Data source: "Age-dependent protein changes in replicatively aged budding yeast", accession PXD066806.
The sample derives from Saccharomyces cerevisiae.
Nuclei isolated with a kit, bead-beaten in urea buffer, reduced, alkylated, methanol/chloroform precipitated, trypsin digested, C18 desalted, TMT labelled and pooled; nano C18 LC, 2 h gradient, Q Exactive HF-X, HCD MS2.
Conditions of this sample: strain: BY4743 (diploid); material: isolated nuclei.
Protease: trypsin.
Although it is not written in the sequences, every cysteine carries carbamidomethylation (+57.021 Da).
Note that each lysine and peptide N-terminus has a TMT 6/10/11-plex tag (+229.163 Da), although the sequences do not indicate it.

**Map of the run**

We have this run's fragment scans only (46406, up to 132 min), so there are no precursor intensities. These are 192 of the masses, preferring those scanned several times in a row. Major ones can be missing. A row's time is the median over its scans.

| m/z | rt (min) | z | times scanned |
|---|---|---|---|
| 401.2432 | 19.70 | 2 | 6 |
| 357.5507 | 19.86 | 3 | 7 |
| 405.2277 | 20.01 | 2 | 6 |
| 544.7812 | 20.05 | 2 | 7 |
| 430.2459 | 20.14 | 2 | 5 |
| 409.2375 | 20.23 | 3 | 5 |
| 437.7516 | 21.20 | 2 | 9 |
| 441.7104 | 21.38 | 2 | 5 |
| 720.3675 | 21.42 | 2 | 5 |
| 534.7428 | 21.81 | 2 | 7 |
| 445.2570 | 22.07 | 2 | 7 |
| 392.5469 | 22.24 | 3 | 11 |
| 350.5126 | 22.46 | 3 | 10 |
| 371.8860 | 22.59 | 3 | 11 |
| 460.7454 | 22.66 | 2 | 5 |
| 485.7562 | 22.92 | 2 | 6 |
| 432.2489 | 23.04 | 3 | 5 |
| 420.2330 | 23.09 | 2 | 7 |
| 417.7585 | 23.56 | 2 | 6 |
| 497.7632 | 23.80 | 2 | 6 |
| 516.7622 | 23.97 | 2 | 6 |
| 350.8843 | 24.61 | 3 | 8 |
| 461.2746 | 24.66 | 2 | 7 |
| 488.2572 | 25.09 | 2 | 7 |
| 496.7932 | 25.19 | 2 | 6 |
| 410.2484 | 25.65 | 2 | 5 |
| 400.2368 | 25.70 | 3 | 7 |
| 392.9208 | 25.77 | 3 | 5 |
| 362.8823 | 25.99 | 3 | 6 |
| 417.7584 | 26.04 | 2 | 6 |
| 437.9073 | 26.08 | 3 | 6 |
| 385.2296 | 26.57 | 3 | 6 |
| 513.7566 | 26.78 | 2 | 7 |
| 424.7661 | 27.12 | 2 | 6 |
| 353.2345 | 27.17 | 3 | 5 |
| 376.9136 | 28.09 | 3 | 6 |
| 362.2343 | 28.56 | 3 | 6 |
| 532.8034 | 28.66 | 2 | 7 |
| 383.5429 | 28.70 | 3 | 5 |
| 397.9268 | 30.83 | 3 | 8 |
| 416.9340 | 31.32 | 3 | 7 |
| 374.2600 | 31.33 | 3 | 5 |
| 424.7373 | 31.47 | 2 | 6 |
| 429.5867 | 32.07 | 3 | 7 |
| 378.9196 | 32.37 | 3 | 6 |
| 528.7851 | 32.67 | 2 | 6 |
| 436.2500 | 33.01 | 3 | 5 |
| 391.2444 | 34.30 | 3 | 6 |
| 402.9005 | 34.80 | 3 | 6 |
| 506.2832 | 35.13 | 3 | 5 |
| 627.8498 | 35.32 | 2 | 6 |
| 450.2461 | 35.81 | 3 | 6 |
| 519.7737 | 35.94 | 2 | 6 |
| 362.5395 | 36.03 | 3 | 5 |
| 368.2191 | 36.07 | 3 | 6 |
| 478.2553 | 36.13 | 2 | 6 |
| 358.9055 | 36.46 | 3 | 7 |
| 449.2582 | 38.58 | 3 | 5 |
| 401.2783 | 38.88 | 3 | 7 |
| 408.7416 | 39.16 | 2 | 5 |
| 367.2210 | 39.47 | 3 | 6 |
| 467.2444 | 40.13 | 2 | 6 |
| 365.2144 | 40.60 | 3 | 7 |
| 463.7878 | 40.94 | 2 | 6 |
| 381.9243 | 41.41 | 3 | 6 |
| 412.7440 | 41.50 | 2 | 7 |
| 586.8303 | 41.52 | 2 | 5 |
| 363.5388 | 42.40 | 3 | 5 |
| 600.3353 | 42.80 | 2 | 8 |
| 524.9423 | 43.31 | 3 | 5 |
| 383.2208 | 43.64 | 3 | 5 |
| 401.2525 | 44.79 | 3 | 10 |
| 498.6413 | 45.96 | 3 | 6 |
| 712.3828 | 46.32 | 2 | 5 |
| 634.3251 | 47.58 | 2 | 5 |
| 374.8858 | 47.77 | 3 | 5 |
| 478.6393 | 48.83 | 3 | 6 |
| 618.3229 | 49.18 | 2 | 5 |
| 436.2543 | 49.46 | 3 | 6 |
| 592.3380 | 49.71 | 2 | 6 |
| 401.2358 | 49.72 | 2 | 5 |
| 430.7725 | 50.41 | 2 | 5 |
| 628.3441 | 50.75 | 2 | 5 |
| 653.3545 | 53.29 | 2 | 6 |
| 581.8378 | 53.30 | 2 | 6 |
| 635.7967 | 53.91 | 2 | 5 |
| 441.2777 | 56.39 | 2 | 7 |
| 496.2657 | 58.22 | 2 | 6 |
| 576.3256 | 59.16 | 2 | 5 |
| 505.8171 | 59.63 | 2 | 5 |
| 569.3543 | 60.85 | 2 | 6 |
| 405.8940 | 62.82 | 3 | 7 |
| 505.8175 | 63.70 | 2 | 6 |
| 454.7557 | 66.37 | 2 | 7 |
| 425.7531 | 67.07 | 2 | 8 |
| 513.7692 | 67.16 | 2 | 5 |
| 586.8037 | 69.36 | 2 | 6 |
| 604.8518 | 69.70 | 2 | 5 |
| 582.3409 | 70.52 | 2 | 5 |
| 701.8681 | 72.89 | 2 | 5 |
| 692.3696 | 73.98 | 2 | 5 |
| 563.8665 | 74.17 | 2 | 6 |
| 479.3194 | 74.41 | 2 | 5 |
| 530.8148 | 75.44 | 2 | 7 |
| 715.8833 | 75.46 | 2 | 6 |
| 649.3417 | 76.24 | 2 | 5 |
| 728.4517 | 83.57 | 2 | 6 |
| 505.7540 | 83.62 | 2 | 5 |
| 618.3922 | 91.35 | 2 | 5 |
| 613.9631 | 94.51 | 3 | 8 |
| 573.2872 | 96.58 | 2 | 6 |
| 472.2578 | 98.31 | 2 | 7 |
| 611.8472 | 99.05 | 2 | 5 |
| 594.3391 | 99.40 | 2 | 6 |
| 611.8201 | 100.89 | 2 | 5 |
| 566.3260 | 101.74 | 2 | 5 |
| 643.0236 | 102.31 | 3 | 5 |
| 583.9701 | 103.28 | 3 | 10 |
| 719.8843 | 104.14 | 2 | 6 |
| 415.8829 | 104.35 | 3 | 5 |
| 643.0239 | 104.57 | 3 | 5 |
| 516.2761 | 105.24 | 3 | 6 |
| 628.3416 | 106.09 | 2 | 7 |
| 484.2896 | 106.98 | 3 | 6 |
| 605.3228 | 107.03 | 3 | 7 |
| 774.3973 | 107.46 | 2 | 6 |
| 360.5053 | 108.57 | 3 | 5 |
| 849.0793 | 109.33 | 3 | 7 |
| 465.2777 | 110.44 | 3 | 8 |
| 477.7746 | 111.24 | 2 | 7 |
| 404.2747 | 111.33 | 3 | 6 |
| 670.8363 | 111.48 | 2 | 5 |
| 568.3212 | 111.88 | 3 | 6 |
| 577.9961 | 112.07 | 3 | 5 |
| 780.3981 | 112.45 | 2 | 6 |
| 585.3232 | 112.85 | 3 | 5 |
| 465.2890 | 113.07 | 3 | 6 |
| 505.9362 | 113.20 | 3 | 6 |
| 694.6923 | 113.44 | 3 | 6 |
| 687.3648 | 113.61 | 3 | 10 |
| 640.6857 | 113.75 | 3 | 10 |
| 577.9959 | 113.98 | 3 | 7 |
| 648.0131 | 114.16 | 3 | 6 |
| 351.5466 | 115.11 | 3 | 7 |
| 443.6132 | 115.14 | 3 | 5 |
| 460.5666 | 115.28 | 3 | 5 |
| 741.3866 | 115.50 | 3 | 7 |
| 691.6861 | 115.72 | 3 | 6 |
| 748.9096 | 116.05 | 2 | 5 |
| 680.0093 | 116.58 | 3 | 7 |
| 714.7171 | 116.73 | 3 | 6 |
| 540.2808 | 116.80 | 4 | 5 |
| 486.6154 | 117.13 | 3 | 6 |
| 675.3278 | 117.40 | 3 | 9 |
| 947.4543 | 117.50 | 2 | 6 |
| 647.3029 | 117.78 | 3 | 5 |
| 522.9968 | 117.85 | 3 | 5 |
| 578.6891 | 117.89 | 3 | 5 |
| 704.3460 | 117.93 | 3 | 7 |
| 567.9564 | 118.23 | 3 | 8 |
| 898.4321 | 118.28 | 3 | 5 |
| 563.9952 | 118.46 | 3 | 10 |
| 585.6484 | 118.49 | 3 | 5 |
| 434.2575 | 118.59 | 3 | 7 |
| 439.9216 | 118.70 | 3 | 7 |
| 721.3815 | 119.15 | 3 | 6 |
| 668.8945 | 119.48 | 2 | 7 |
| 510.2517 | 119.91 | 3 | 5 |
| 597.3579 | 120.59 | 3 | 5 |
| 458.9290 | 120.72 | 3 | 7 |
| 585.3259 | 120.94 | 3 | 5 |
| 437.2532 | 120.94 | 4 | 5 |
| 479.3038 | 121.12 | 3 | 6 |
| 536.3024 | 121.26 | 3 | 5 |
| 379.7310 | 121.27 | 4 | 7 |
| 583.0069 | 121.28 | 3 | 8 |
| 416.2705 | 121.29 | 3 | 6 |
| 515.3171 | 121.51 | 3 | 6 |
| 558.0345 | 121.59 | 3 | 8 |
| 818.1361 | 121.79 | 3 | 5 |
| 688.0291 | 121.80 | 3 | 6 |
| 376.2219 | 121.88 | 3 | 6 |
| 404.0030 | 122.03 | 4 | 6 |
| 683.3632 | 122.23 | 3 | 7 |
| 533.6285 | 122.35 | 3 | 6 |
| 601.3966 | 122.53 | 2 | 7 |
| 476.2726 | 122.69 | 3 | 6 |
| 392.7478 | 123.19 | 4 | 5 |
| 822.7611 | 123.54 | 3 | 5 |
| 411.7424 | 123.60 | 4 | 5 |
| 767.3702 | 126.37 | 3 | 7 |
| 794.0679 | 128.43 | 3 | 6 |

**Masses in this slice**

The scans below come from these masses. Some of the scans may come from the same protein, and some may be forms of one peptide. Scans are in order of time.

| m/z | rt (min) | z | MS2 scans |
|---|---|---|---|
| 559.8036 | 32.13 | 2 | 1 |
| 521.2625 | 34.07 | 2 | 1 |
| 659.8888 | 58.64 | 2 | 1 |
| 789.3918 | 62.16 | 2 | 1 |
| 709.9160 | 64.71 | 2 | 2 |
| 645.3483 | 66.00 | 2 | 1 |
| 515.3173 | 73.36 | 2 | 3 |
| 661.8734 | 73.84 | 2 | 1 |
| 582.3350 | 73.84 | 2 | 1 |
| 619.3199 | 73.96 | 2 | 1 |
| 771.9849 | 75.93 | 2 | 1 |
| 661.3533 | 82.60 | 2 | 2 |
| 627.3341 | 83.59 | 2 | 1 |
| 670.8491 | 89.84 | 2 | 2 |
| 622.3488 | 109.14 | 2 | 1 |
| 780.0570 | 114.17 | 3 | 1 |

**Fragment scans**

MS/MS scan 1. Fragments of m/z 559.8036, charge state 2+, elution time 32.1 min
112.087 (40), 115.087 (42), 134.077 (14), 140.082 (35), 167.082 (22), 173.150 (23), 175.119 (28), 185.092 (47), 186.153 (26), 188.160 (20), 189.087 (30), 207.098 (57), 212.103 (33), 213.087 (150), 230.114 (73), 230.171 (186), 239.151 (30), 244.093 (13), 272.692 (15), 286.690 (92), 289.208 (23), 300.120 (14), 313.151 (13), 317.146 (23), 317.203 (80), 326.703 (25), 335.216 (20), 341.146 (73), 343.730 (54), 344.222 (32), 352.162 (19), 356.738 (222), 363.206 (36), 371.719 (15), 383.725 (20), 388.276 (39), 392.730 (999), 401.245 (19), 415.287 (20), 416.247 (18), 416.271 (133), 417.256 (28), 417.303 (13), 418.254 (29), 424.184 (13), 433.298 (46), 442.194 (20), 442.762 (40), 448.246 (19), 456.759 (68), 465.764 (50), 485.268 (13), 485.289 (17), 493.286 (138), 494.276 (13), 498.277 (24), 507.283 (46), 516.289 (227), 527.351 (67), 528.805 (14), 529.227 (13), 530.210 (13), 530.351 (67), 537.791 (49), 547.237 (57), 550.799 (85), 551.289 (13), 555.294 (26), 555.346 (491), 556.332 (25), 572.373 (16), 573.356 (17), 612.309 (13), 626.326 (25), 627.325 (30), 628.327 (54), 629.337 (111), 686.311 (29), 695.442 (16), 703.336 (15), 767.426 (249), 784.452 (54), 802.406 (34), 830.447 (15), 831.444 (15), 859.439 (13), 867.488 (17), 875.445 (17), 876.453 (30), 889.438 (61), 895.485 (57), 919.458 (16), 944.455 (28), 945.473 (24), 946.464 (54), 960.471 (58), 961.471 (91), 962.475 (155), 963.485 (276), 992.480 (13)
Ion assignments:
  207.098 y2 +TS
  547.237 y5 +PDQ
  703.336 y6 +R
  802.406 y7 +V
  317.203 b1 +S
  416.271 b2 +V
  572.373 b3 +R
  335.216 b4²⁺ +P
  784.452 b5 +D
  392.730 b5²⁺
  456.759 b6²⁺ +Q
  507.283 b7²⁺ +T
  189.087 y2-H2O
  317.146 y3-H2O
  529.227 y5-H2O
  530.210 y5-NH3
  686.311 y6-NH3
  555.346 b3-NH3
  326.703 b4-NH3²⁺
  767.426 b5-NH3
  383.725 b5-H2O²⁺
  895.485 b6-NH3
  448.246 b6-NH3²⁺
  498.277 b7-H2O²⁺
  289.208 a1
  388.276 a2
  550.799 precursor-H2O²⁺
  551.289 precursor-NH3²⁺
  185.092 int PD-CO
  212.103 int QT-H2O
  213.087 int PD
  230.114 int QT
  244.093 int DQ
  341.146 int PDQ
  442.194 int PDQT
  112.087 imm R-NH3
  230.171 whole tag
Call: SVRPDQTS
Probability correct: 0.99
Also possible: none

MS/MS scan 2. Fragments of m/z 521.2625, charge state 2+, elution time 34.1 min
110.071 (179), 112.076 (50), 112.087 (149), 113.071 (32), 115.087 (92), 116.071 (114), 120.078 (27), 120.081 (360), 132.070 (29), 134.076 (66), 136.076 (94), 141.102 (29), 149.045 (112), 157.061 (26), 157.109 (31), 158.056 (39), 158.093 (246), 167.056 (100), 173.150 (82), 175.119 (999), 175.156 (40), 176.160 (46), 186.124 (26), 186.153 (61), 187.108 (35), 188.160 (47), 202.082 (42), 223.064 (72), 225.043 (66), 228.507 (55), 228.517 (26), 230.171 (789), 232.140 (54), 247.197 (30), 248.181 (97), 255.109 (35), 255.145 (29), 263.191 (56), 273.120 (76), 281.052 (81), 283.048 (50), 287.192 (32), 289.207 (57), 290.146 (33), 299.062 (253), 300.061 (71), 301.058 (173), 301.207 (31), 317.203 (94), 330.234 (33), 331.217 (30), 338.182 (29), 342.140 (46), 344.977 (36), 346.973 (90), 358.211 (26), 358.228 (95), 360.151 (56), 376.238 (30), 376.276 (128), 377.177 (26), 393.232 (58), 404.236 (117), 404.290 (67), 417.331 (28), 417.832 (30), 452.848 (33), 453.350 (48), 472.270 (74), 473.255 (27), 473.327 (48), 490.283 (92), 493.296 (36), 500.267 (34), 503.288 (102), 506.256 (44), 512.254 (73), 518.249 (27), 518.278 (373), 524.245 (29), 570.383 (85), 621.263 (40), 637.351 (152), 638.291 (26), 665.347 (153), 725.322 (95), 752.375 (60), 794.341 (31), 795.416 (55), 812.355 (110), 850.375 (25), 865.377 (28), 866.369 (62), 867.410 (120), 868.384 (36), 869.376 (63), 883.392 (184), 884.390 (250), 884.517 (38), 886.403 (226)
Ion assignments:
  175.119 y1 +R
  290.146 y2 +D
  377.177 y3 +S
  524.245 y4 +F
  638.291 y5 +N
  725.322 y6 +S
  317.203 b1 +S
  404.236 b2 +S
  518.278 b3 +N
  665.347 b4 +F
  752.375 b5 +S
  867.410 b6 +D
  157.109 y1-H2O
  158.093 y1-NH3
  273.120 y2-NH3
  360.151 y3-NH3
  621.263 y5-NH3
  500.267 b3-H2O
  850.375 b6-NH3
  289.207 a1
  376.238 a2
  490.283 a3
  637.351 a4
  512.254 precursor-H2O²⁺
  112.087 imm R-NH3
  120.081 imm F
  230.171 whole tag
Call: SSNFSDR
Probability correct: 0.98
Also possible: none

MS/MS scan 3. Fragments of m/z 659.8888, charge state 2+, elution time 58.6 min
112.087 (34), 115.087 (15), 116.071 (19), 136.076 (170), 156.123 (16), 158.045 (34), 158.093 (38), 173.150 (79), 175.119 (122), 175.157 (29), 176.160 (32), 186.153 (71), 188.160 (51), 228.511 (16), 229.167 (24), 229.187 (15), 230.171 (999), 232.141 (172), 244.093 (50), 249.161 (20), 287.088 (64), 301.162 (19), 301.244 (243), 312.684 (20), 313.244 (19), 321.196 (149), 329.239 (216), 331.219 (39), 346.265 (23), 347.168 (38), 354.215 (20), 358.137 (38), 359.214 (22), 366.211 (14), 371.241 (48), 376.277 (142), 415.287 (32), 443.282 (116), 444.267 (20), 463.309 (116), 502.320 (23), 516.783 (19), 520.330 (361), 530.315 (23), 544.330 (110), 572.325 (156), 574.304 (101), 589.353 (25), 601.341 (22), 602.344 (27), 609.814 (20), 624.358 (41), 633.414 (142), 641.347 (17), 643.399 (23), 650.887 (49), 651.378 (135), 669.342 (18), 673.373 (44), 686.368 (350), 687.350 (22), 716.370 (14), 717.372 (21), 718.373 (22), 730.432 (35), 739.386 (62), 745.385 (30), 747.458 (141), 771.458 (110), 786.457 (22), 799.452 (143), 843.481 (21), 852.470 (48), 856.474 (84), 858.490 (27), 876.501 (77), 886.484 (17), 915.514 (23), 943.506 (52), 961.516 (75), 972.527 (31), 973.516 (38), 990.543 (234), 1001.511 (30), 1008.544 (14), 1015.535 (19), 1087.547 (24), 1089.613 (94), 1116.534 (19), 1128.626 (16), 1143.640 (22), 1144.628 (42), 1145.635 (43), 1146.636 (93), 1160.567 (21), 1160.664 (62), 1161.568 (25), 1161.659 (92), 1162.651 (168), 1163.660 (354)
Ion assignments:
  376.277 y1 +K
  463.309 y2 +S
  520.330 y3 +G
  633.414 y4 +I
  747.458 y5 +N
  876.501 y6 +E
  990.543 y7 +N
  329.239 b1 +V
  443.282 b2 +N
  572.325 b3 +E
  686.368 b4 +N
  799.452 b5 +I
  856.474 b6 +G
  943.506 b7 +S
  502.320 y3-H2O
  730.432 y5-NH3
  858.490 y6-H2O
  972.527 y7-H2O
  973.516 y7-NH3
  669.342 b4-NH3
  301.244 a1
  415.287 a2
  544.330 a3
  771.458 a5
  915.514 a7
  650.887 precursor-H2O²⁺
  651.378 precursor-NH3²⁺
  244.093 int NE
  358.137 int NEN
  230.171 whole tag
Call: VNENIGSK
Probability correct: 0.99
Also possible: none

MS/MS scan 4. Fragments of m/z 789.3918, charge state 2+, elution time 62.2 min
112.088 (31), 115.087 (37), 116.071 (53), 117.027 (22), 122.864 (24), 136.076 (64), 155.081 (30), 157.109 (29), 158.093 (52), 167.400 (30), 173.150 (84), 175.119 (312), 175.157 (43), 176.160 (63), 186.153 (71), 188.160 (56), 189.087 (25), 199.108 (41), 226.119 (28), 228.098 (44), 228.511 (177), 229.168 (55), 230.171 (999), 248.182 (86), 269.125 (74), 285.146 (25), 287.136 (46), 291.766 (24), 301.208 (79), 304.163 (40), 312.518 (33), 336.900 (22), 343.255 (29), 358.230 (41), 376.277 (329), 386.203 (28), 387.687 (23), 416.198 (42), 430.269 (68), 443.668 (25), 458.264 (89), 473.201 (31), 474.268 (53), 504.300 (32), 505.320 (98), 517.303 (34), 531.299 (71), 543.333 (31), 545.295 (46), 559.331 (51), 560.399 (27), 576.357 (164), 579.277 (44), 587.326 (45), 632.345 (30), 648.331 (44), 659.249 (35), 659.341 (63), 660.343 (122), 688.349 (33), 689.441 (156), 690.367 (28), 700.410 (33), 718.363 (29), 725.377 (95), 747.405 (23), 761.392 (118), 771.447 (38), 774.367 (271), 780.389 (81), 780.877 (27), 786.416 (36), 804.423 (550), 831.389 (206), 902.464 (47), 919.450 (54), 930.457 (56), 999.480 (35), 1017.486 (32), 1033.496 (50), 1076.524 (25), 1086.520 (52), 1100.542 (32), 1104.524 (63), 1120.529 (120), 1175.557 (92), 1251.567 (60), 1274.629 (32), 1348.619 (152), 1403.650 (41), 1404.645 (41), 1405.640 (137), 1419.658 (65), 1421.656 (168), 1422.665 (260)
Ion assignments:
  175.119 y1 +R
  304.163 y2 +E
  474.268 y4 +AV
  648.331 y6 +SS
  747.405 y7 +V
  804.423 y8 +G
  919.450 y9 +D
  1033.496 y10 +N
  1120.529 y11 +S
  1251.567 y12 +M
  458.264 b2 +PM
  545.295 b3 +S
  659.341 b4 +N
  774.367 b5 +D
  831.389 b6 +G
  930.457 b7 +V
  1017.486 b8 +S
  1104.524 b9 +S
  1175.557 b10 +A
  1274.629 b11 +V
  157.109 y1-H2O
  158.093 y1-NH3
  287.136 y2-NH3
  386.203 y3-NH3
  786.416 y8-H2O
  999.480 b8-H2O
  1086.520 b9-H2O
  430.269 a2
  517.303 a3
  902.464 a7
  1076.524 a9
  780.389 precursor-H2O²⁺
  780.877 precursor-NH3²⁺
  112.088 imm R-NH3
  230.171 whole tag
Call: PMSNDGVSSAVER
Probability correct: 0.99
Also possible: none

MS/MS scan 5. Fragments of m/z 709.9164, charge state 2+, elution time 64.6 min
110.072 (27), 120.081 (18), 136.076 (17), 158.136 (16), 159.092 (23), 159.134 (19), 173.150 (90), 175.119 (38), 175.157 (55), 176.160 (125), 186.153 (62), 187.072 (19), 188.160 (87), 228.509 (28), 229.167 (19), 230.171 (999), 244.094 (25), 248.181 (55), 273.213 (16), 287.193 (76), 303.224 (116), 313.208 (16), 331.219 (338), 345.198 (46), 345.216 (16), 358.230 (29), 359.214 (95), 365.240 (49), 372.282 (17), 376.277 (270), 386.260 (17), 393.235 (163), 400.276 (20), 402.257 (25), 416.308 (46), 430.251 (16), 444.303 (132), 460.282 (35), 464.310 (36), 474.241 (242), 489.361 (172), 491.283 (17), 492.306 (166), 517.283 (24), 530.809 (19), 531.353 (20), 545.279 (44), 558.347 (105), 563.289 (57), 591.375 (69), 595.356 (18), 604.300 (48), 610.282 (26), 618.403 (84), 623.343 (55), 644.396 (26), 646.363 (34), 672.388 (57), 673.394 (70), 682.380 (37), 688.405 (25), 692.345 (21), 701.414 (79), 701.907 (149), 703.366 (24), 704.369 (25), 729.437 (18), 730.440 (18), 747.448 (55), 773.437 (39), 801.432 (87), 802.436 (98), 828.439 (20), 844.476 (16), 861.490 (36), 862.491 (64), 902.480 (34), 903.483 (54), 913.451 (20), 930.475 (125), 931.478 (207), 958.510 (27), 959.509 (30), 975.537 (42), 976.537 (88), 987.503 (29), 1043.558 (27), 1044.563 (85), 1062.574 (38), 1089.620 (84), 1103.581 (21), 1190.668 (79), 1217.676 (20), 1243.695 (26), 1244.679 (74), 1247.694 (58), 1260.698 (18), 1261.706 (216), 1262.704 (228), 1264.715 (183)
Ion assignments:
  376.277 y1 +K
  489.361 y2 +I
  618.403 y3 +E
  747.448 y4 +E
  861.490 y5 +N
  975.537 y6 +N
  331.219 b1 +T
  444.303 b2 +L
  558.347 b3 +N
  672.388 b4 +N
  801.432 b5 +E
  930.475 b6 +E
  1043.558 b7 +I
  729.437 y4-H2O
  958.510 y6-NH3
  913.451 b6-NH3
  303.224 a1
  416.308 a2
  644.396 a4
  773.437 a5
  902.480 a6
  230.171 whole tag
  959.509 y6-NH3 iso1
Call: TLNNEEIK
Probability correct: 0.99
Also possible: none

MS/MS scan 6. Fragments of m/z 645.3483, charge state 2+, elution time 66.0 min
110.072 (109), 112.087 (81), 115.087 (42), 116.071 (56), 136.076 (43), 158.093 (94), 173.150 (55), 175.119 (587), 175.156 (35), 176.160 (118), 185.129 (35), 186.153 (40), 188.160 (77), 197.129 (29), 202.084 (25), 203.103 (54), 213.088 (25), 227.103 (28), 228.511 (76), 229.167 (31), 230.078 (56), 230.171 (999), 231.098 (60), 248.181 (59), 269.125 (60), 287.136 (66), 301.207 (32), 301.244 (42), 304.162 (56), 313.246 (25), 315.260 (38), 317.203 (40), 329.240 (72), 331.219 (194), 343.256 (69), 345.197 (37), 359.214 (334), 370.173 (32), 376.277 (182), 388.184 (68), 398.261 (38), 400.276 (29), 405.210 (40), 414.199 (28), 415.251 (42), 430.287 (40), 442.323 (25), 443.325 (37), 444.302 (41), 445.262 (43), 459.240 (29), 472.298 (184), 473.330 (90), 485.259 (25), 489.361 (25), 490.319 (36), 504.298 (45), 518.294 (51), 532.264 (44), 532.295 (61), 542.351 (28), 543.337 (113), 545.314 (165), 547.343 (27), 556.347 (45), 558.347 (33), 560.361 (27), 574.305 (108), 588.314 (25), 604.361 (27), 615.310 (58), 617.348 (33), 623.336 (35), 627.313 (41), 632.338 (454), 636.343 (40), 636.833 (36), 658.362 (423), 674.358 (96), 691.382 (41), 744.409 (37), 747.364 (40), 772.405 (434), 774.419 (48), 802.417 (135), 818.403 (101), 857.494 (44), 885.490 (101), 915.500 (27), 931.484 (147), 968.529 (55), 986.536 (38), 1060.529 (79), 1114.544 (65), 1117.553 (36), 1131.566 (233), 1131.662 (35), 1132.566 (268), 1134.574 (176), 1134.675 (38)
Ion assignments:
  175.119 y1 +R
  304.162 y2 +E
  405.210 y3 +T
  518.294 y4 +L
  632.338 y5 +N
  747.364 y6 +D
  818.403 y7 +A
  931.484 y8 +I
  359.214 b1 +E
  472.298 b2 +I
  543.337 b3 +A
  658.362 b4 +D
  772.405 b5 +N
  885.490 b6 +L
  986.536 b7 +T
  158.093 y1-NH3
  287.136 y2-NH3
  388.184 y3-NH3
  615.310 y5-NH3
  968.529 b7-H2O
  331.219 a1
  444.302 a2
  744.409 a5
  857.494 a6
  636.343 precursor-H2O²⁺
  636.833 precursor-NH3²⁺
  185.129 int IA
  202.084 int DN-CO
  203.103 int TE-CO
  213.088 int TE-H2O
  230.078 int DN
  231.098 int TE
  414.199 int IADN
  112.087 imm R-NH3
  230.171 whole tag
Call: EIADNLTER
Probability correct: 0.99
Also possible: none

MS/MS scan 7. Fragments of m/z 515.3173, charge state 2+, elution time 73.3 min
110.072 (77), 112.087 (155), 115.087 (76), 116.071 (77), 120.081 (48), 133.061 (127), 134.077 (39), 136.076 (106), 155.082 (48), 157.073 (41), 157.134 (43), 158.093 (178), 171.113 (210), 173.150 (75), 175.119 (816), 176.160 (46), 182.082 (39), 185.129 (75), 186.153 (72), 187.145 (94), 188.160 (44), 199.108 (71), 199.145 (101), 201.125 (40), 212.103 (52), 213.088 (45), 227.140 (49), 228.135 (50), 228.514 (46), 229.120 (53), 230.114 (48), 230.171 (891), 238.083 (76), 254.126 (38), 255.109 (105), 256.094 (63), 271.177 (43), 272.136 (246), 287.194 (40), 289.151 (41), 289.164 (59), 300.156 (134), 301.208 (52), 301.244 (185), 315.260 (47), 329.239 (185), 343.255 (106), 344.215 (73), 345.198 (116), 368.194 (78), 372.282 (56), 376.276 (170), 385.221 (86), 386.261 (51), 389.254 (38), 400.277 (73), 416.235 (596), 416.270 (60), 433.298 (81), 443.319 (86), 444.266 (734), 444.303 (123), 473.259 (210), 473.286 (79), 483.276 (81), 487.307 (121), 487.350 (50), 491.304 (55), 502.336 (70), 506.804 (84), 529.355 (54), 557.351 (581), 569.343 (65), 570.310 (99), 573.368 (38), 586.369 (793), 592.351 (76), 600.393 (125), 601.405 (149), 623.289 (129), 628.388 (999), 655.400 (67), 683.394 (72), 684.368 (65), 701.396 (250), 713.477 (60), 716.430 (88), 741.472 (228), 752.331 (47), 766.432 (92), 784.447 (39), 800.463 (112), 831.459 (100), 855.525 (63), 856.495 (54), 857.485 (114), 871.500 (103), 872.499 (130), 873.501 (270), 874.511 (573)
Ion assignments:
  175.119 y1 +R
  289.164 y2 +N
  473.286 y4 +AL
  586.369 y5 +L
  701.396 y6 +D
  329.239 b1 +V
  444.266 b2 +D
  557.351 b3 +L
  628.388 b4 +A
  741.472 b5 +L
  158.093 y1-NH3
  272.136 y2-NH3
  385.221 y3-NH3
  569.343 y5-NH3
  684.368 y6-NH3
  301.244 a1
  416.270 a2
  529.355 a3
  600.393 a4
  713.477 a5
  506.804 precursor-NH3²⁺
  157.134 int LA-CO
  185.129 int LA
  201.125 int DL-CO
  228.135 int LN
  229.120 int DL
  300.156 int DLA
  112.087 imm R-NH3
  230.171 whole tag
Call: VDLALNR
Probability correct: 0.98
Also possible: none

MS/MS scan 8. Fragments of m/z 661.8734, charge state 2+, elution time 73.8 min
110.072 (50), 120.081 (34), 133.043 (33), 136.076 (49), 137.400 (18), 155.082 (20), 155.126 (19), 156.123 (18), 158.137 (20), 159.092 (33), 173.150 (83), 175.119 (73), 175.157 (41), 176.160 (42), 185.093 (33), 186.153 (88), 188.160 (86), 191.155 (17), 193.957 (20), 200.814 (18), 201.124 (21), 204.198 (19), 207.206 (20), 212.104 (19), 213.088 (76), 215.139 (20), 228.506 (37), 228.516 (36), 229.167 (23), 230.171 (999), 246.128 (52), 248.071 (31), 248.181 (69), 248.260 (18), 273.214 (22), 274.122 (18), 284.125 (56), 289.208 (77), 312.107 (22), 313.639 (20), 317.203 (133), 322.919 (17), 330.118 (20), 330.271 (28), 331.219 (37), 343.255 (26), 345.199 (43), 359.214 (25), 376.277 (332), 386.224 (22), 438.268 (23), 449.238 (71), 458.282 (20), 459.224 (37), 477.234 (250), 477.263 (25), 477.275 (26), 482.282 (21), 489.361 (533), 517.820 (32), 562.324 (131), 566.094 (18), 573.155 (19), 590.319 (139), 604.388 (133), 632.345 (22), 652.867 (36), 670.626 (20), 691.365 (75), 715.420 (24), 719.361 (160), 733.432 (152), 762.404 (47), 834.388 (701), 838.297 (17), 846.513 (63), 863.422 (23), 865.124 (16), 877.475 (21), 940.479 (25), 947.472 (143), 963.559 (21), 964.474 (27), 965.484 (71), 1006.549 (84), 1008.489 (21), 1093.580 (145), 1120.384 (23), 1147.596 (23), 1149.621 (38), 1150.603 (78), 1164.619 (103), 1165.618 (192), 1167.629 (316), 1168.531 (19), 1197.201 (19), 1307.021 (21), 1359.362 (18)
Ion assignments:
  376.277 y1 +K
  489.361 y2 +L
  604.388 y3 +D
  733.432 y4 +E
  846.513 y5 +I
  1006.549 y6 +C
  317.203 b1 +S
  477.234 b2 +C
  590.319 b3 +I
  719.361 b4 +E
  834.388 b5 +D
  947.472 b6 +L
  715.420 y4-H2O
  459.224 b2-H2O
  289.208 a1
  449.238 a2
  562.324 a3
  691.365 a4
  652.867 precursor-H2O²⁺
  246.128 int CI-CO
  274.122 int CI
  133.043 imm C(cam)
  230.171 whole tag
Call: SCIEDLK
Probability correct: 0.99
Also possible: none

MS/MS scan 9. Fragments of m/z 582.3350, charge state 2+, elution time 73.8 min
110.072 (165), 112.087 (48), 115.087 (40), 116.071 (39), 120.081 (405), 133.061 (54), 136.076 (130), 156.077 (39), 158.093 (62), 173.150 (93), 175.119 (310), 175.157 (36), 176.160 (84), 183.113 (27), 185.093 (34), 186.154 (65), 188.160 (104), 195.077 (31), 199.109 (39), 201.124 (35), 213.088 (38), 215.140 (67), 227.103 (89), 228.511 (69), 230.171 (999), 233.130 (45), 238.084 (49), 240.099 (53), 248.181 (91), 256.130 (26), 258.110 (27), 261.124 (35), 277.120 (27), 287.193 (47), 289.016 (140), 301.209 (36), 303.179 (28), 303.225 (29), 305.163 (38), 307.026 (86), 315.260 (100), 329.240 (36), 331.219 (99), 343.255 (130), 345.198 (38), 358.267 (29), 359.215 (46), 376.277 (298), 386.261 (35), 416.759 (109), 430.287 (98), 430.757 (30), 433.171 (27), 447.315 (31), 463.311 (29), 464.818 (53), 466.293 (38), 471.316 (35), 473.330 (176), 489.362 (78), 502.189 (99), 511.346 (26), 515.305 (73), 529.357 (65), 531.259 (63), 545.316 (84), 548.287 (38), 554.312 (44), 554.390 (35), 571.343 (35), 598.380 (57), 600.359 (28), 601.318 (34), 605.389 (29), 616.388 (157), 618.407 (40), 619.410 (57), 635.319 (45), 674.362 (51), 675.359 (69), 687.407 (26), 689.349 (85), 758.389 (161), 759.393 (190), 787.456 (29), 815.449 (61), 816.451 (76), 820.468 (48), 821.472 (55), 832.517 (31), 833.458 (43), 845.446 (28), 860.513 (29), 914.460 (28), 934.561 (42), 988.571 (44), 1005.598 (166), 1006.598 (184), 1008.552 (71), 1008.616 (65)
Ion assignments:
  175.119 y1 +R
  548.287 y4 +PFE
  635.319 y5 +S
  833.458 y7 +VV
  331.219 b1 +T
  430.287 b2 +V
  529.357 b3 +V
  616.388 b4 +S
  860.513 b6 +PF
  158.093 y1-NH3
  531.259 y4-NH3
  815.449 y7-H2O
  511.346 b3-H2O
  598.380 b4-H2O
  303.225 a1
  832.517 a6
  112.087 imm R-NH3
  120.081 imm F
  230.171 whole tag
Call: TVVSPFER
Probability correct: 0.98
Also possible: none

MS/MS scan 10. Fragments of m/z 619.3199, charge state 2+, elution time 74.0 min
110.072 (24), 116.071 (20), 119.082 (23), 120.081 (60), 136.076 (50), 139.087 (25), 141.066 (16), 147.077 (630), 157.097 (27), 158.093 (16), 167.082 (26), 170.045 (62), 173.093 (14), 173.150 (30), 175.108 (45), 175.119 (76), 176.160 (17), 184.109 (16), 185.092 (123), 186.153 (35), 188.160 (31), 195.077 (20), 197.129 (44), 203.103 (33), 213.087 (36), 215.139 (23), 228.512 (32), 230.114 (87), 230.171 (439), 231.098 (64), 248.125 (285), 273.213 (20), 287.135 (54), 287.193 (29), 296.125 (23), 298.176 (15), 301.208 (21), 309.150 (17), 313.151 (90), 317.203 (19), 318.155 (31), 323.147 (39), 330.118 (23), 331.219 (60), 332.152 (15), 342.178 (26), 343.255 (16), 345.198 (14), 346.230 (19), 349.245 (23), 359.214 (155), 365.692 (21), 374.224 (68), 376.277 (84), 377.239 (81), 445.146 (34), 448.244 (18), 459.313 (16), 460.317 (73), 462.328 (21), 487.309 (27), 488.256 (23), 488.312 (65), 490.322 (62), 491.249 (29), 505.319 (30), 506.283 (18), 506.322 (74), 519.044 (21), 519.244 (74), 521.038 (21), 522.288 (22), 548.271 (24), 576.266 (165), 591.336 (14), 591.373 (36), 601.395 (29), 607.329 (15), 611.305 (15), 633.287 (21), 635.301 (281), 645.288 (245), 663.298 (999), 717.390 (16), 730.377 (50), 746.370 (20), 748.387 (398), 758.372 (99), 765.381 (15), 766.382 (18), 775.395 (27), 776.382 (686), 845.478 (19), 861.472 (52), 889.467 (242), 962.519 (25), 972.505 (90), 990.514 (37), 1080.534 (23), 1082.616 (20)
Ion assignments:
  147.077 y1 +Q
  248.125 y2 +T
  359.214 b1 +E
  519.244 b2 +C
  576.266 b3 +G
  663.298 b4 +S
  776.382 b5 +I
  889.467 b6 +L
  990.514 b7 +T
  230.114 y2-H2O
  231.098 y2-NH3
  645.288 b4-H2O
  758.372 b5-H2O
  972.505 b7-H2O
  331.219 a1
  491.249 a2
  548.271 a3
  635.301 a4
  748.387 a5
  861.472 a6
  962.519 a7
  175.108 int TT-CO
  185.092 int TT-H2O
  197.129 int LT-H2O
  203.103 int TT
  215.139 int LT
  230.171 whole tag
Call: ECGSILTTQ
Probability correct: 0.99
Also possible: none

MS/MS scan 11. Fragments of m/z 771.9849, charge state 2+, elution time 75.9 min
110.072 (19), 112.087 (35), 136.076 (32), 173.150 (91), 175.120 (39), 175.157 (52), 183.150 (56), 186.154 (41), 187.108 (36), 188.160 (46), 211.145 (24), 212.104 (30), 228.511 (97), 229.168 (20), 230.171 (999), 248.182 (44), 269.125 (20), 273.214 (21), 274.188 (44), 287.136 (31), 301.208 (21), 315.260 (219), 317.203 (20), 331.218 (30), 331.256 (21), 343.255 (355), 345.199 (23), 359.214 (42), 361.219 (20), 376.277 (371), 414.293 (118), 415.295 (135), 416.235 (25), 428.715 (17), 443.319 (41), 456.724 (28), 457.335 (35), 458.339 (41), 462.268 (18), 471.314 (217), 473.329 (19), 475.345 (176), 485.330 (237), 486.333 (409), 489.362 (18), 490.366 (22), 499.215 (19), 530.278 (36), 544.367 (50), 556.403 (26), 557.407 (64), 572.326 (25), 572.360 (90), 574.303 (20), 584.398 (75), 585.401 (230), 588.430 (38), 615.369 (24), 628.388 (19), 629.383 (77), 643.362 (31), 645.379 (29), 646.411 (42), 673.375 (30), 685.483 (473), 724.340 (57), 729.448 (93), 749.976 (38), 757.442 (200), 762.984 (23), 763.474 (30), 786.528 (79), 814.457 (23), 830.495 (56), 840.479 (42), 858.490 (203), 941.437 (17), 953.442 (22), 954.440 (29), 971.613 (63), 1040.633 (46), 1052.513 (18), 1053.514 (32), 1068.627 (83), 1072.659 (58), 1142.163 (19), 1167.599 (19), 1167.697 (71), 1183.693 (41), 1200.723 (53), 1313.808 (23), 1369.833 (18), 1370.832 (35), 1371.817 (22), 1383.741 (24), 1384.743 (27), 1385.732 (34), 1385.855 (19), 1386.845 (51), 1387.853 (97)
Ion assignments:
  376.277 y1 +K
  475.345 y2 +V
  588.430 y3 +I
  685.483 y4 +P
  786.528 y5 +T
  971.613 y7 +GQ
  1072.659 y8 +T
  1200.723 y9 +Q
  343.255 b1 +L
  471.314 b2 +Q
  572.360 b3 +T
  629.383 b4 +G
  757.442 b5 +Q
  858.490 b6 +T
  1068.627 b8 +PI
  1167.697 b9 +V
  457.335 y2-H2O
  1183.693 y9-NH3
  840.479 b6-H2O
  315.260 a1
  443.319 a2
  544.367 a3
  729.448 a5
  830.495 a6
  1040.633 a8
  762.984 precursor-H2O²⁺
  763.474 precursor-NH3²⁺
  183.150 int PI-CO
  211.145 int PI
  269.125 int QTG-H2O
  287.136 int QTG
  230.171 whole tag
Call: LQTGQTPIVK
Probability correct: 0.99
Also possible: none

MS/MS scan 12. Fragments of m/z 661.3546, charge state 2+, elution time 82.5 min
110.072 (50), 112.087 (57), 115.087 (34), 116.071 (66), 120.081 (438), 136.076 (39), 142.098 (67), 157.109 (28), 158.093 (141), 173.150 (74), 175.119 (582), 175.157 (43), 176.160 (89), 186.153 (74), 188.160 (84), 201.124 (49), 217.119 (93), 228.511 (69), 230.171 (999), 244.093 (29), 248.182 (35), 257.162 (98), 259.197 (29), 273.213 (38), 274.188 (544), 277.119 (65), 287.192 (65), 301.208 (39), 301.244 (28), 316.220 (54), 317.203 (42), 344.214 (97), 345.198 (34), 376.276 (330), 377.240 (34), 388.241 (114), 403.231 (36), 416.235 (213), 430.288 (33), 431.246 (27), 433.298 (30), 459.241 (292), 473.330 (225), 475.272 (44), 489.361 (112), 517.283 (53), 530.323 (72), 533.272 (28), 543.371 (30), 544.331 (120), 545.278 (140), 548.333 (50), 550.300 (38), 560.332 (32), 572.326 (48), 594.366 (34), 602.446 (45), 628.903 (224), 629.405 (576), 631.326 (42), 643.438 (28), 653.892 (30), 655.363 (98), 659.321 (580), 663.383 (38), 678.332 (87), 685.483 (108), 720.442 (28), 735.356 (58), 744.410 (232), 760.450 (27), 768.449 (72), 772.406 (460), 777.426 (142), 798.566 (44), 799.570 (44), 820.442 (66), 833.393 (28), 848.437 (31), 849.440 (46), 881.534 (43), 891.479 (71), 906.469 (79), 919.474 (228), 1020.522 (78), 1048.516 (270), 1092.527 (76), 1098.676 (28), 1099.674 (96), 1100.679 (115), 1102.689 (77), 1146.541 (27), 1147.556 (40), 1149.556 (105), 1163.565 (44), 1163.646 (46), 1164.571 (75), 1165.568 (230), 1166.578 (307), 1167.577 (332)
Ion assignments:
  175.119 y1 +R
  274.188 y2 +V
  403.231 y3 +E
  550.300 y4 +F
  663.383 y5 +L
  777.426 y6 +N
  906.469 y7 +E
  287.192 b1 +G
  416.235 b2 +E
  545.278 b3 +E
  659.321 b4 +N
  772.406 b5 +L
  919.474 b6 +F
  1048.516 b7 +E
  157.109 y1-H2O
  158.093 y1-NH3
  257.162 y2-NH3
  533.272 y4-NH3
  259.197 a1
  388.241 a2
  517.283 a3
  631.326 a4
  744.410 a5
  891.479 a6
  1020.522 a7
  112.087 imm R-NH3
  120.081 imm F
  230.171 whole tag
Call: GEENLFEVR
Probability correct: 0.99
Also possible: none

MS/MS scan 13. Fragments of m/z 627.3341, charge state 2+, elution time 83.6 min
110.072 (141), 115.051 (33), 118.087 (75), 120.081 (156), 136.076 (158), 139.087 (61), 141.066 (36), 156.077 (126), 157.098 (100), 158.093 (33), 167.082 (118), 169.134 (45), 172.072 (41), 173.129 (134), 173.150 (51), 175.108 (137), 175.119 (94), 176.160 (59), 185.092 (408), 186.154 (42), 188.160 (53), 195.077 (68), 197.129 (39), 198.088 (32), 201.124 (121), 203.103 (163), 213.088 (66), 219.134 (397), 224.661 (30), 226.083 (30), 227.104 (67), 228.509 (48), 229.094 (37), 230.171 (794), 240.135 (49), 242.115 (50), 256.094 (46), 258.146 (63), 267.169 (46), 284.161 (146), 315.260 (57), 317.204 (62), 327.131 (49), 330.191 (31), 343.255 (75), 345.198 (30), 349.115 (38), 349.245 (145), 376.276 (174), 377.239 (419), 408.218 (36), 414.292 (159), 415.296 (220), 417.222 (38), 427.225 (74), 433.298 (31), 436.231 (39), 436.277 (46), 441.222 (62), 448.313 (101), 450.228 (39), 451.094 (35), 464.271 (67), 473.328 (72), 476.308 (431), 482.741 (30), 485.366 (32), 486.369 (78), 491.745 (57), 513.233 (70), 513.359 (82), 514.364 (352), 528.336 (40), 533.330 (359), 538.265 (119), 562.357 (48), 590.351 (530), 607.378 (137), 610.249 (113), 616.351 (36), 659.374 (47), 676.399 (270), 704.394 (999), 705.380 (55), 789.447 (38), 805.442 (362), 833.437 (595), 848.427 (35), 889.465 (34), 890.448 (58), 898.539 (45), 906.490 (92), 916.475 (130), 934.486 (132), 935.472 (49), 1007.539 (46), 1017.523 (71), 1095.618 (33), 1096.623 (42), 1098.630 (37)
Ion assignments:
  118.087 y1 +V
  219.134 y2 +T
  377.239 b1 +F
  476.308 b2 +V
  533.330 b3 +G
  590.351 b4 +G
  704.394 b5 +N
  833.437 b6 +E
  934.486 b7 +T
  201.124 y2-H2O
  916.475 b7-H2O
  1017.523 b8-H2O
  349.245 a1
  448.313 a2
  562.357 a4
  676.399 a5
  805.442 a6
  906.490 a7
  229.094 int GGN
  120.081 imm F
  230.171 whole tag
Call: FVGGNETTTV
Probability correct: 0.99
Also possible: none

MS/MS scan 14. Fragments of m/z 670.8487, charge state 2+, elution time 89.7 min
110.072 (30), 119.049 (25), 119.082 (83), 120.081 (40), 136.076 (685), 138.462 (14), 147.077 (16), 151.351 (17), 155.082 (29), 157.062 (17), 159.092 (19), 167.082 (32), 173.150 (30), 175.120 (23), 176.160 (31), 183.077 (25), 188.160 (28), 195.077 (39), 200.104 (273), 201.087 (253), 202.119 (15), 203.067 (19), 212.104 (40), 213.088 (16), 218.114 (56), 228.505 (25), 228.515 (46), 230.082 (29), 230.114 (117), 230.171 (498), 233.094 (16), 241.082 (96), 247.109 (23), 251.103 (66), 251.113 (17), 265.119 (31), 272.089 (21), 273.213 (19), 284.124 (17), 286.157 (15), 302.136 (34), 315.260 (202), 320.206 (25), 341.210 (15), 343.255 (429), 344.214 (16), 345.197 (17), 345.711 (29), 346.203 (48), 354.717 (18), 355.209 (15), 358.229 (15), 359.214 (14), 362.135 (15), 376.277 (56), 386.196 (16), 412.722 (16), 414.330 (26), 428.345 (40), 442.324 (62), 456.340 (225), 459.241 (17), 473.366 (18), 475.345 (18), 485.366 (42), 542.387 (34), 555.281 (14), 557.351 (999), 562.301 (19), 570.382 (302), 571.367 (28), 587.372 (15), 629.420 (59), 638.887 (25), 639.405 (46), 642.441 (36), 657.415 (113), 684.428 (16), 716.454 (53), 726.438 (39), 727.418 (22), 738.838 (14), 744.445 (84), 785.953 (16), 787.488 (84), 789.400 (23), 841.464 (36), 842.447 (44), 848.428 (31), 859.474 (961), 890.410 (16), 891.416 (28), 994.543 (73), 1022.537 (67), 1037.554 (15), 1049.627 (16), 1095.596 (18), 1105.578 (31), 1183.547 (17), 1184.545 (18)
Ion assignments:
  218.114 y2 +QA
  343.255 b1 +L
  456.340 b2 +L
  570.382 b3 +N
  657.415 b4 +S
  744.445 b5 +S
  859.474 b6 +D
  1022.537 b7 +Y
  200.104 y2-H2O
  201.087 y2-NH3
  302.136 y3-NH3
  639.405 b4-H2O
  726.438 b5-H2O
  727.418 b5-NH3
  841.464 b6-H2O
  842.447 b6-NH3
  1105.578 b8-H2O
  315.260 a1
  428.345 a2
  542.387 a3
  629.420 a4
  716.454 a5
  994.543 a7
  202.119 int TQ-CO
  203.067 int SD
  212.104 int TQ-H2O
  230.114 int TQ
  247.109 int YT-H2O
  265.119 int YT
  136.076 imm Y
  230.171 whole tag
Call: LLNSSDYTQA
Probability correct: 0.99
Also possible: none

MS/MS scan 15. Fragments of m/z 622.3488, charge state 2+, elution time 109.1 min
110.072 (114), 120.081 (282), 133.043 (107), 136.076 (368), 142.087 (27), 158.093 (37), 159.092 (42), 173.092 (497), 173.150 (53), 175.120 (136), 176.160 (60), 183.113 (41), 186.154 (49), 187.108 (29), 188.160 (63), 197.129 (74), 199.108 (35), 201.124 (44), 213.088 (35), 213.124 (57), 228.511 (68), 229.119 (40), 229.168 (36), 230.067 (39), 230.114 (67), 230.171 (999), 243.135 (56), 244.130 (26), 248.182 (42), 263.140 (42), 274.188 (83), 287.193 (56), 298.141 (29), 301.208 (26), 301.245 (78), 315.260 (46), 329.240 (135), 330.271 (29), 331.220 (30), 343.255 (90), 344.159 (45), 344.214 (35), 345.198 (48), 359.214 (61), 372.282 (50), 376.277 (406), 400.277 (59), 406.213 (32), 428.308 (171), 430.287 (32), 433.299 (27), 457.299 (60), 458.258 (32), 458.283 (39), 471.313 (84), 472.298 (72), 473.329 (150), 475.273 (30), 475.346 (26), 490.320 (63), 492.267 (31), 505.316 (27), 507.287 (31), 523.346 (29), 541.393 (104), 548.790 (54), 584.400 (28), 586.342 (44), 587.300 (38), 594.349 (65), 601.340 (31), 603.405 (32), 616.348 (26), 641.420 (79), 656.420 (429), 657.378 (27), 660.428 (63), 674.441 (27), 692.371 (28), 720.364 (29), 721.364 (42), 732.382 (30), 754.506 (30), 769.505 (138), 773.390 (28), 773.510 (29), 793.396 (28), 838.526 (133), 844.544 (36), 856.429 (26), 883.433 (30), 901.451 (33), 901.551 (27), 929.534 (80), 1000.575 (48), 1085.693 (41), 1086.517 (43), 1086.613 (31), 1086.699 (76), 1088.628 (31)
Ion assignments:
  173.092 y2 +PG
  244.130 y3 +A
  329.240 b1 +V
  428.308 b2 +V
  541.393 b3 +I
  656.420 b4 +D
  769.505 b5 +L
  929.534 b6 +C
  1000.575 b7 +A
  301.245 a1
  133.043 imm C(cam)
  230.171 whole tag
Call: VVIDLCAAPG
Probability correct: 0.99
Also possible: none

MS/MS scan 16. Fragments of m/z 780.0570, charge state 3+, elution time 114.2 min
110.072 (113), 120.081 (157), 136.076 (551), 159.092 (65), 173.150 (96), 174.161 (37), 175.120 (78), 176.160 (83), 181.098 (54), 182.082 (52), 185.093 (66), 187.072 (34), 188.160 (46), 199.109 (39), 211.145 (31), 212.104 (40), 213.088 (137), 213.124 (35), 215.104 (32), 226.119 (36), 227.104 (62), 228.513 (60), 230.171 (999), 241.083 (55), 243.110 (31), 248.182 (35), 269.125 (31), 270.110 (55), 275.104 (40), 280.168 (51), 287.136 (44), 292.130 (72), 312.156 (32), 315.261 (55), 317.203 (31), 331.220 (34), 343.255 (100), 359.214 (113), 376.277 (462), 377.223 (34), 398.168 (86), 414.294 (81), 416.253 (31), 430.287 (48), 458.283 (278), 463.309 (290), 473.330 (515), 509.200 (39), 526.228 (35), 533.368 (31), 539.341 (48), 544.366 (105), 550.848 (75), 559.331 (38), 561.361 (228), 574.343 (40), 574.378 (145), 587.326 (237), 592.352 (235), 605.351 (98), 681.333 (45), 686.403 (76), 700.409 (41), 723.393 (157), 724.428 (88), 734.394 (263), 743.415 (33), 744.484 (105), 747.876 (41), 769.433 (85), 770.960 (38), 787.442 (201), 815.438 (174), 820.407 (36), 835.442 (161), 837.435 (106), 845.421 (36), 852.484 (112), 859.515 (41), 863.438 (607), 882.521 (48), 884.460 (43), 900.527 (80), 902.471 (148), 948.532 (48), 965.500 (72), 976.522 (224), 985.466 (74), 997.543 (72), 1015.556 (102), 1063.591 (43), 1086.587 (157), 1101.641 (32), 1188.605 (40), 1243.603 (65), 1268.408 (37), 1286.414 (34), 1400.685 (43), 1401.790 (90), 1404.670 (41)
Ion assignments:
  376.277 y1 +K
  463.309 y2 +S
  592.352 y3 +E
  723.393 y4 +M
  837.435 y5 +N
  965.500 y6 +Q
  359.214 b1 +E
  458.283 b2 +V
  605.351 b3 +F
  734.394 b4 +E
  863.438 b5 +E
  976.522 b6 +L
  1188.605 b8 +PD
  574.343 y3-H2O
  820.407 y5-NH3
  845.421 b5-H2O
  331.220 a1
  430.287 a2
  835.442 a5
  948.532 a6
  270.110 int PDG
  398.168 int PDGQ
  526.228 int PDGQQ
  120.081 imm F
  230.171 whole tag
Call: EVFEELPDGQQNMESK
Probability correct: 0.99
Also possible: none

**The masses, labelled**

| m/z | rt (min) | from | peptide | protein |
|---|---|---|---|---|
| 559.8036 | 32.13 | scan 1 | SVRPDQTS | RPA135 |
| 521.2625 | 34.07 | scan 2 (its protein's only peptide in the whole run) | SSNFSDR | ARO10 (rests on one peptide) |
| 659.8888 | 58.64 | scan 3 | VNENIGSK | RPA135 |
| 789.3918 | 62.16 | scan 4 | PMSNDGVSSAVER | RPA135 |
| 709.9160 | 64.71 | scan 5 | TLNNEEIK | COX5B |
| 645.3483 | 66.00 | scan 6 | EIADNLTER | COX5B |
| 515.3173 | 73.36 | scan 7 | VDLALNR | RPA135 |
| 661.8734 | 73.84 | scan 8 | SCIEDLK | SPB1 |
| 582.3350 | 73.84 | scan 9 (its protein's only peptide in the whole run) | TVVSPFER | YPR011C (rests on one peptide) |
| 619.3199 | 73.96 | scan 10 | ECGSILTTQ | RPA135 |
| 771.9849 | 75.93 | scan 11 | LQTGQTPIVK | RPA135 |
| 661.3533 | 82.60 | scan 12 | GEENLFEVR | RPA135 |
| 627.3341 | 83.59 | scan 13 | FVGGNETTTV | RPA135 |
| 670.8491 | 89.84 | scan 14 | LLNSSDYTQA | RPA135 |
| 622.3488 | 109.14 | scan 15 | VVIDLCAAPG | SPB1 |
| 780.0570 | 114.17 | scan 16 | EVFEELPDGQQNMESK | SPB1 |

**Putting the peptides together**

- Scans 1, 3, 4, 7, 10, 11, 12, 13 and 14: 9 peptides of DNA-directed RNA polymerase I subunit RPA135 (RPA135, P22138). These scans cover residues 107-119, 148-156, 238-245, 453-460, 744-753, 809-815, 1092-1101, 1106-1114 and 1167-1176 of its 1203 residues.
- Scans 5 and 6: 2 peptides of Cytochrome c oxidase subunit 5B, mitochondrial (COX5B, P00425). These scans cover residues 45-53 and 60-67 of its 151 residues.
- Scans 8, 15 and 16: 3 peptides of 27S pre-rRNA (guanosine(2922)-2'-O)-methyltransferase (SPB1, P25582). These scans cover residues 49-58, 217-232 and 302-308 of its 841 residues.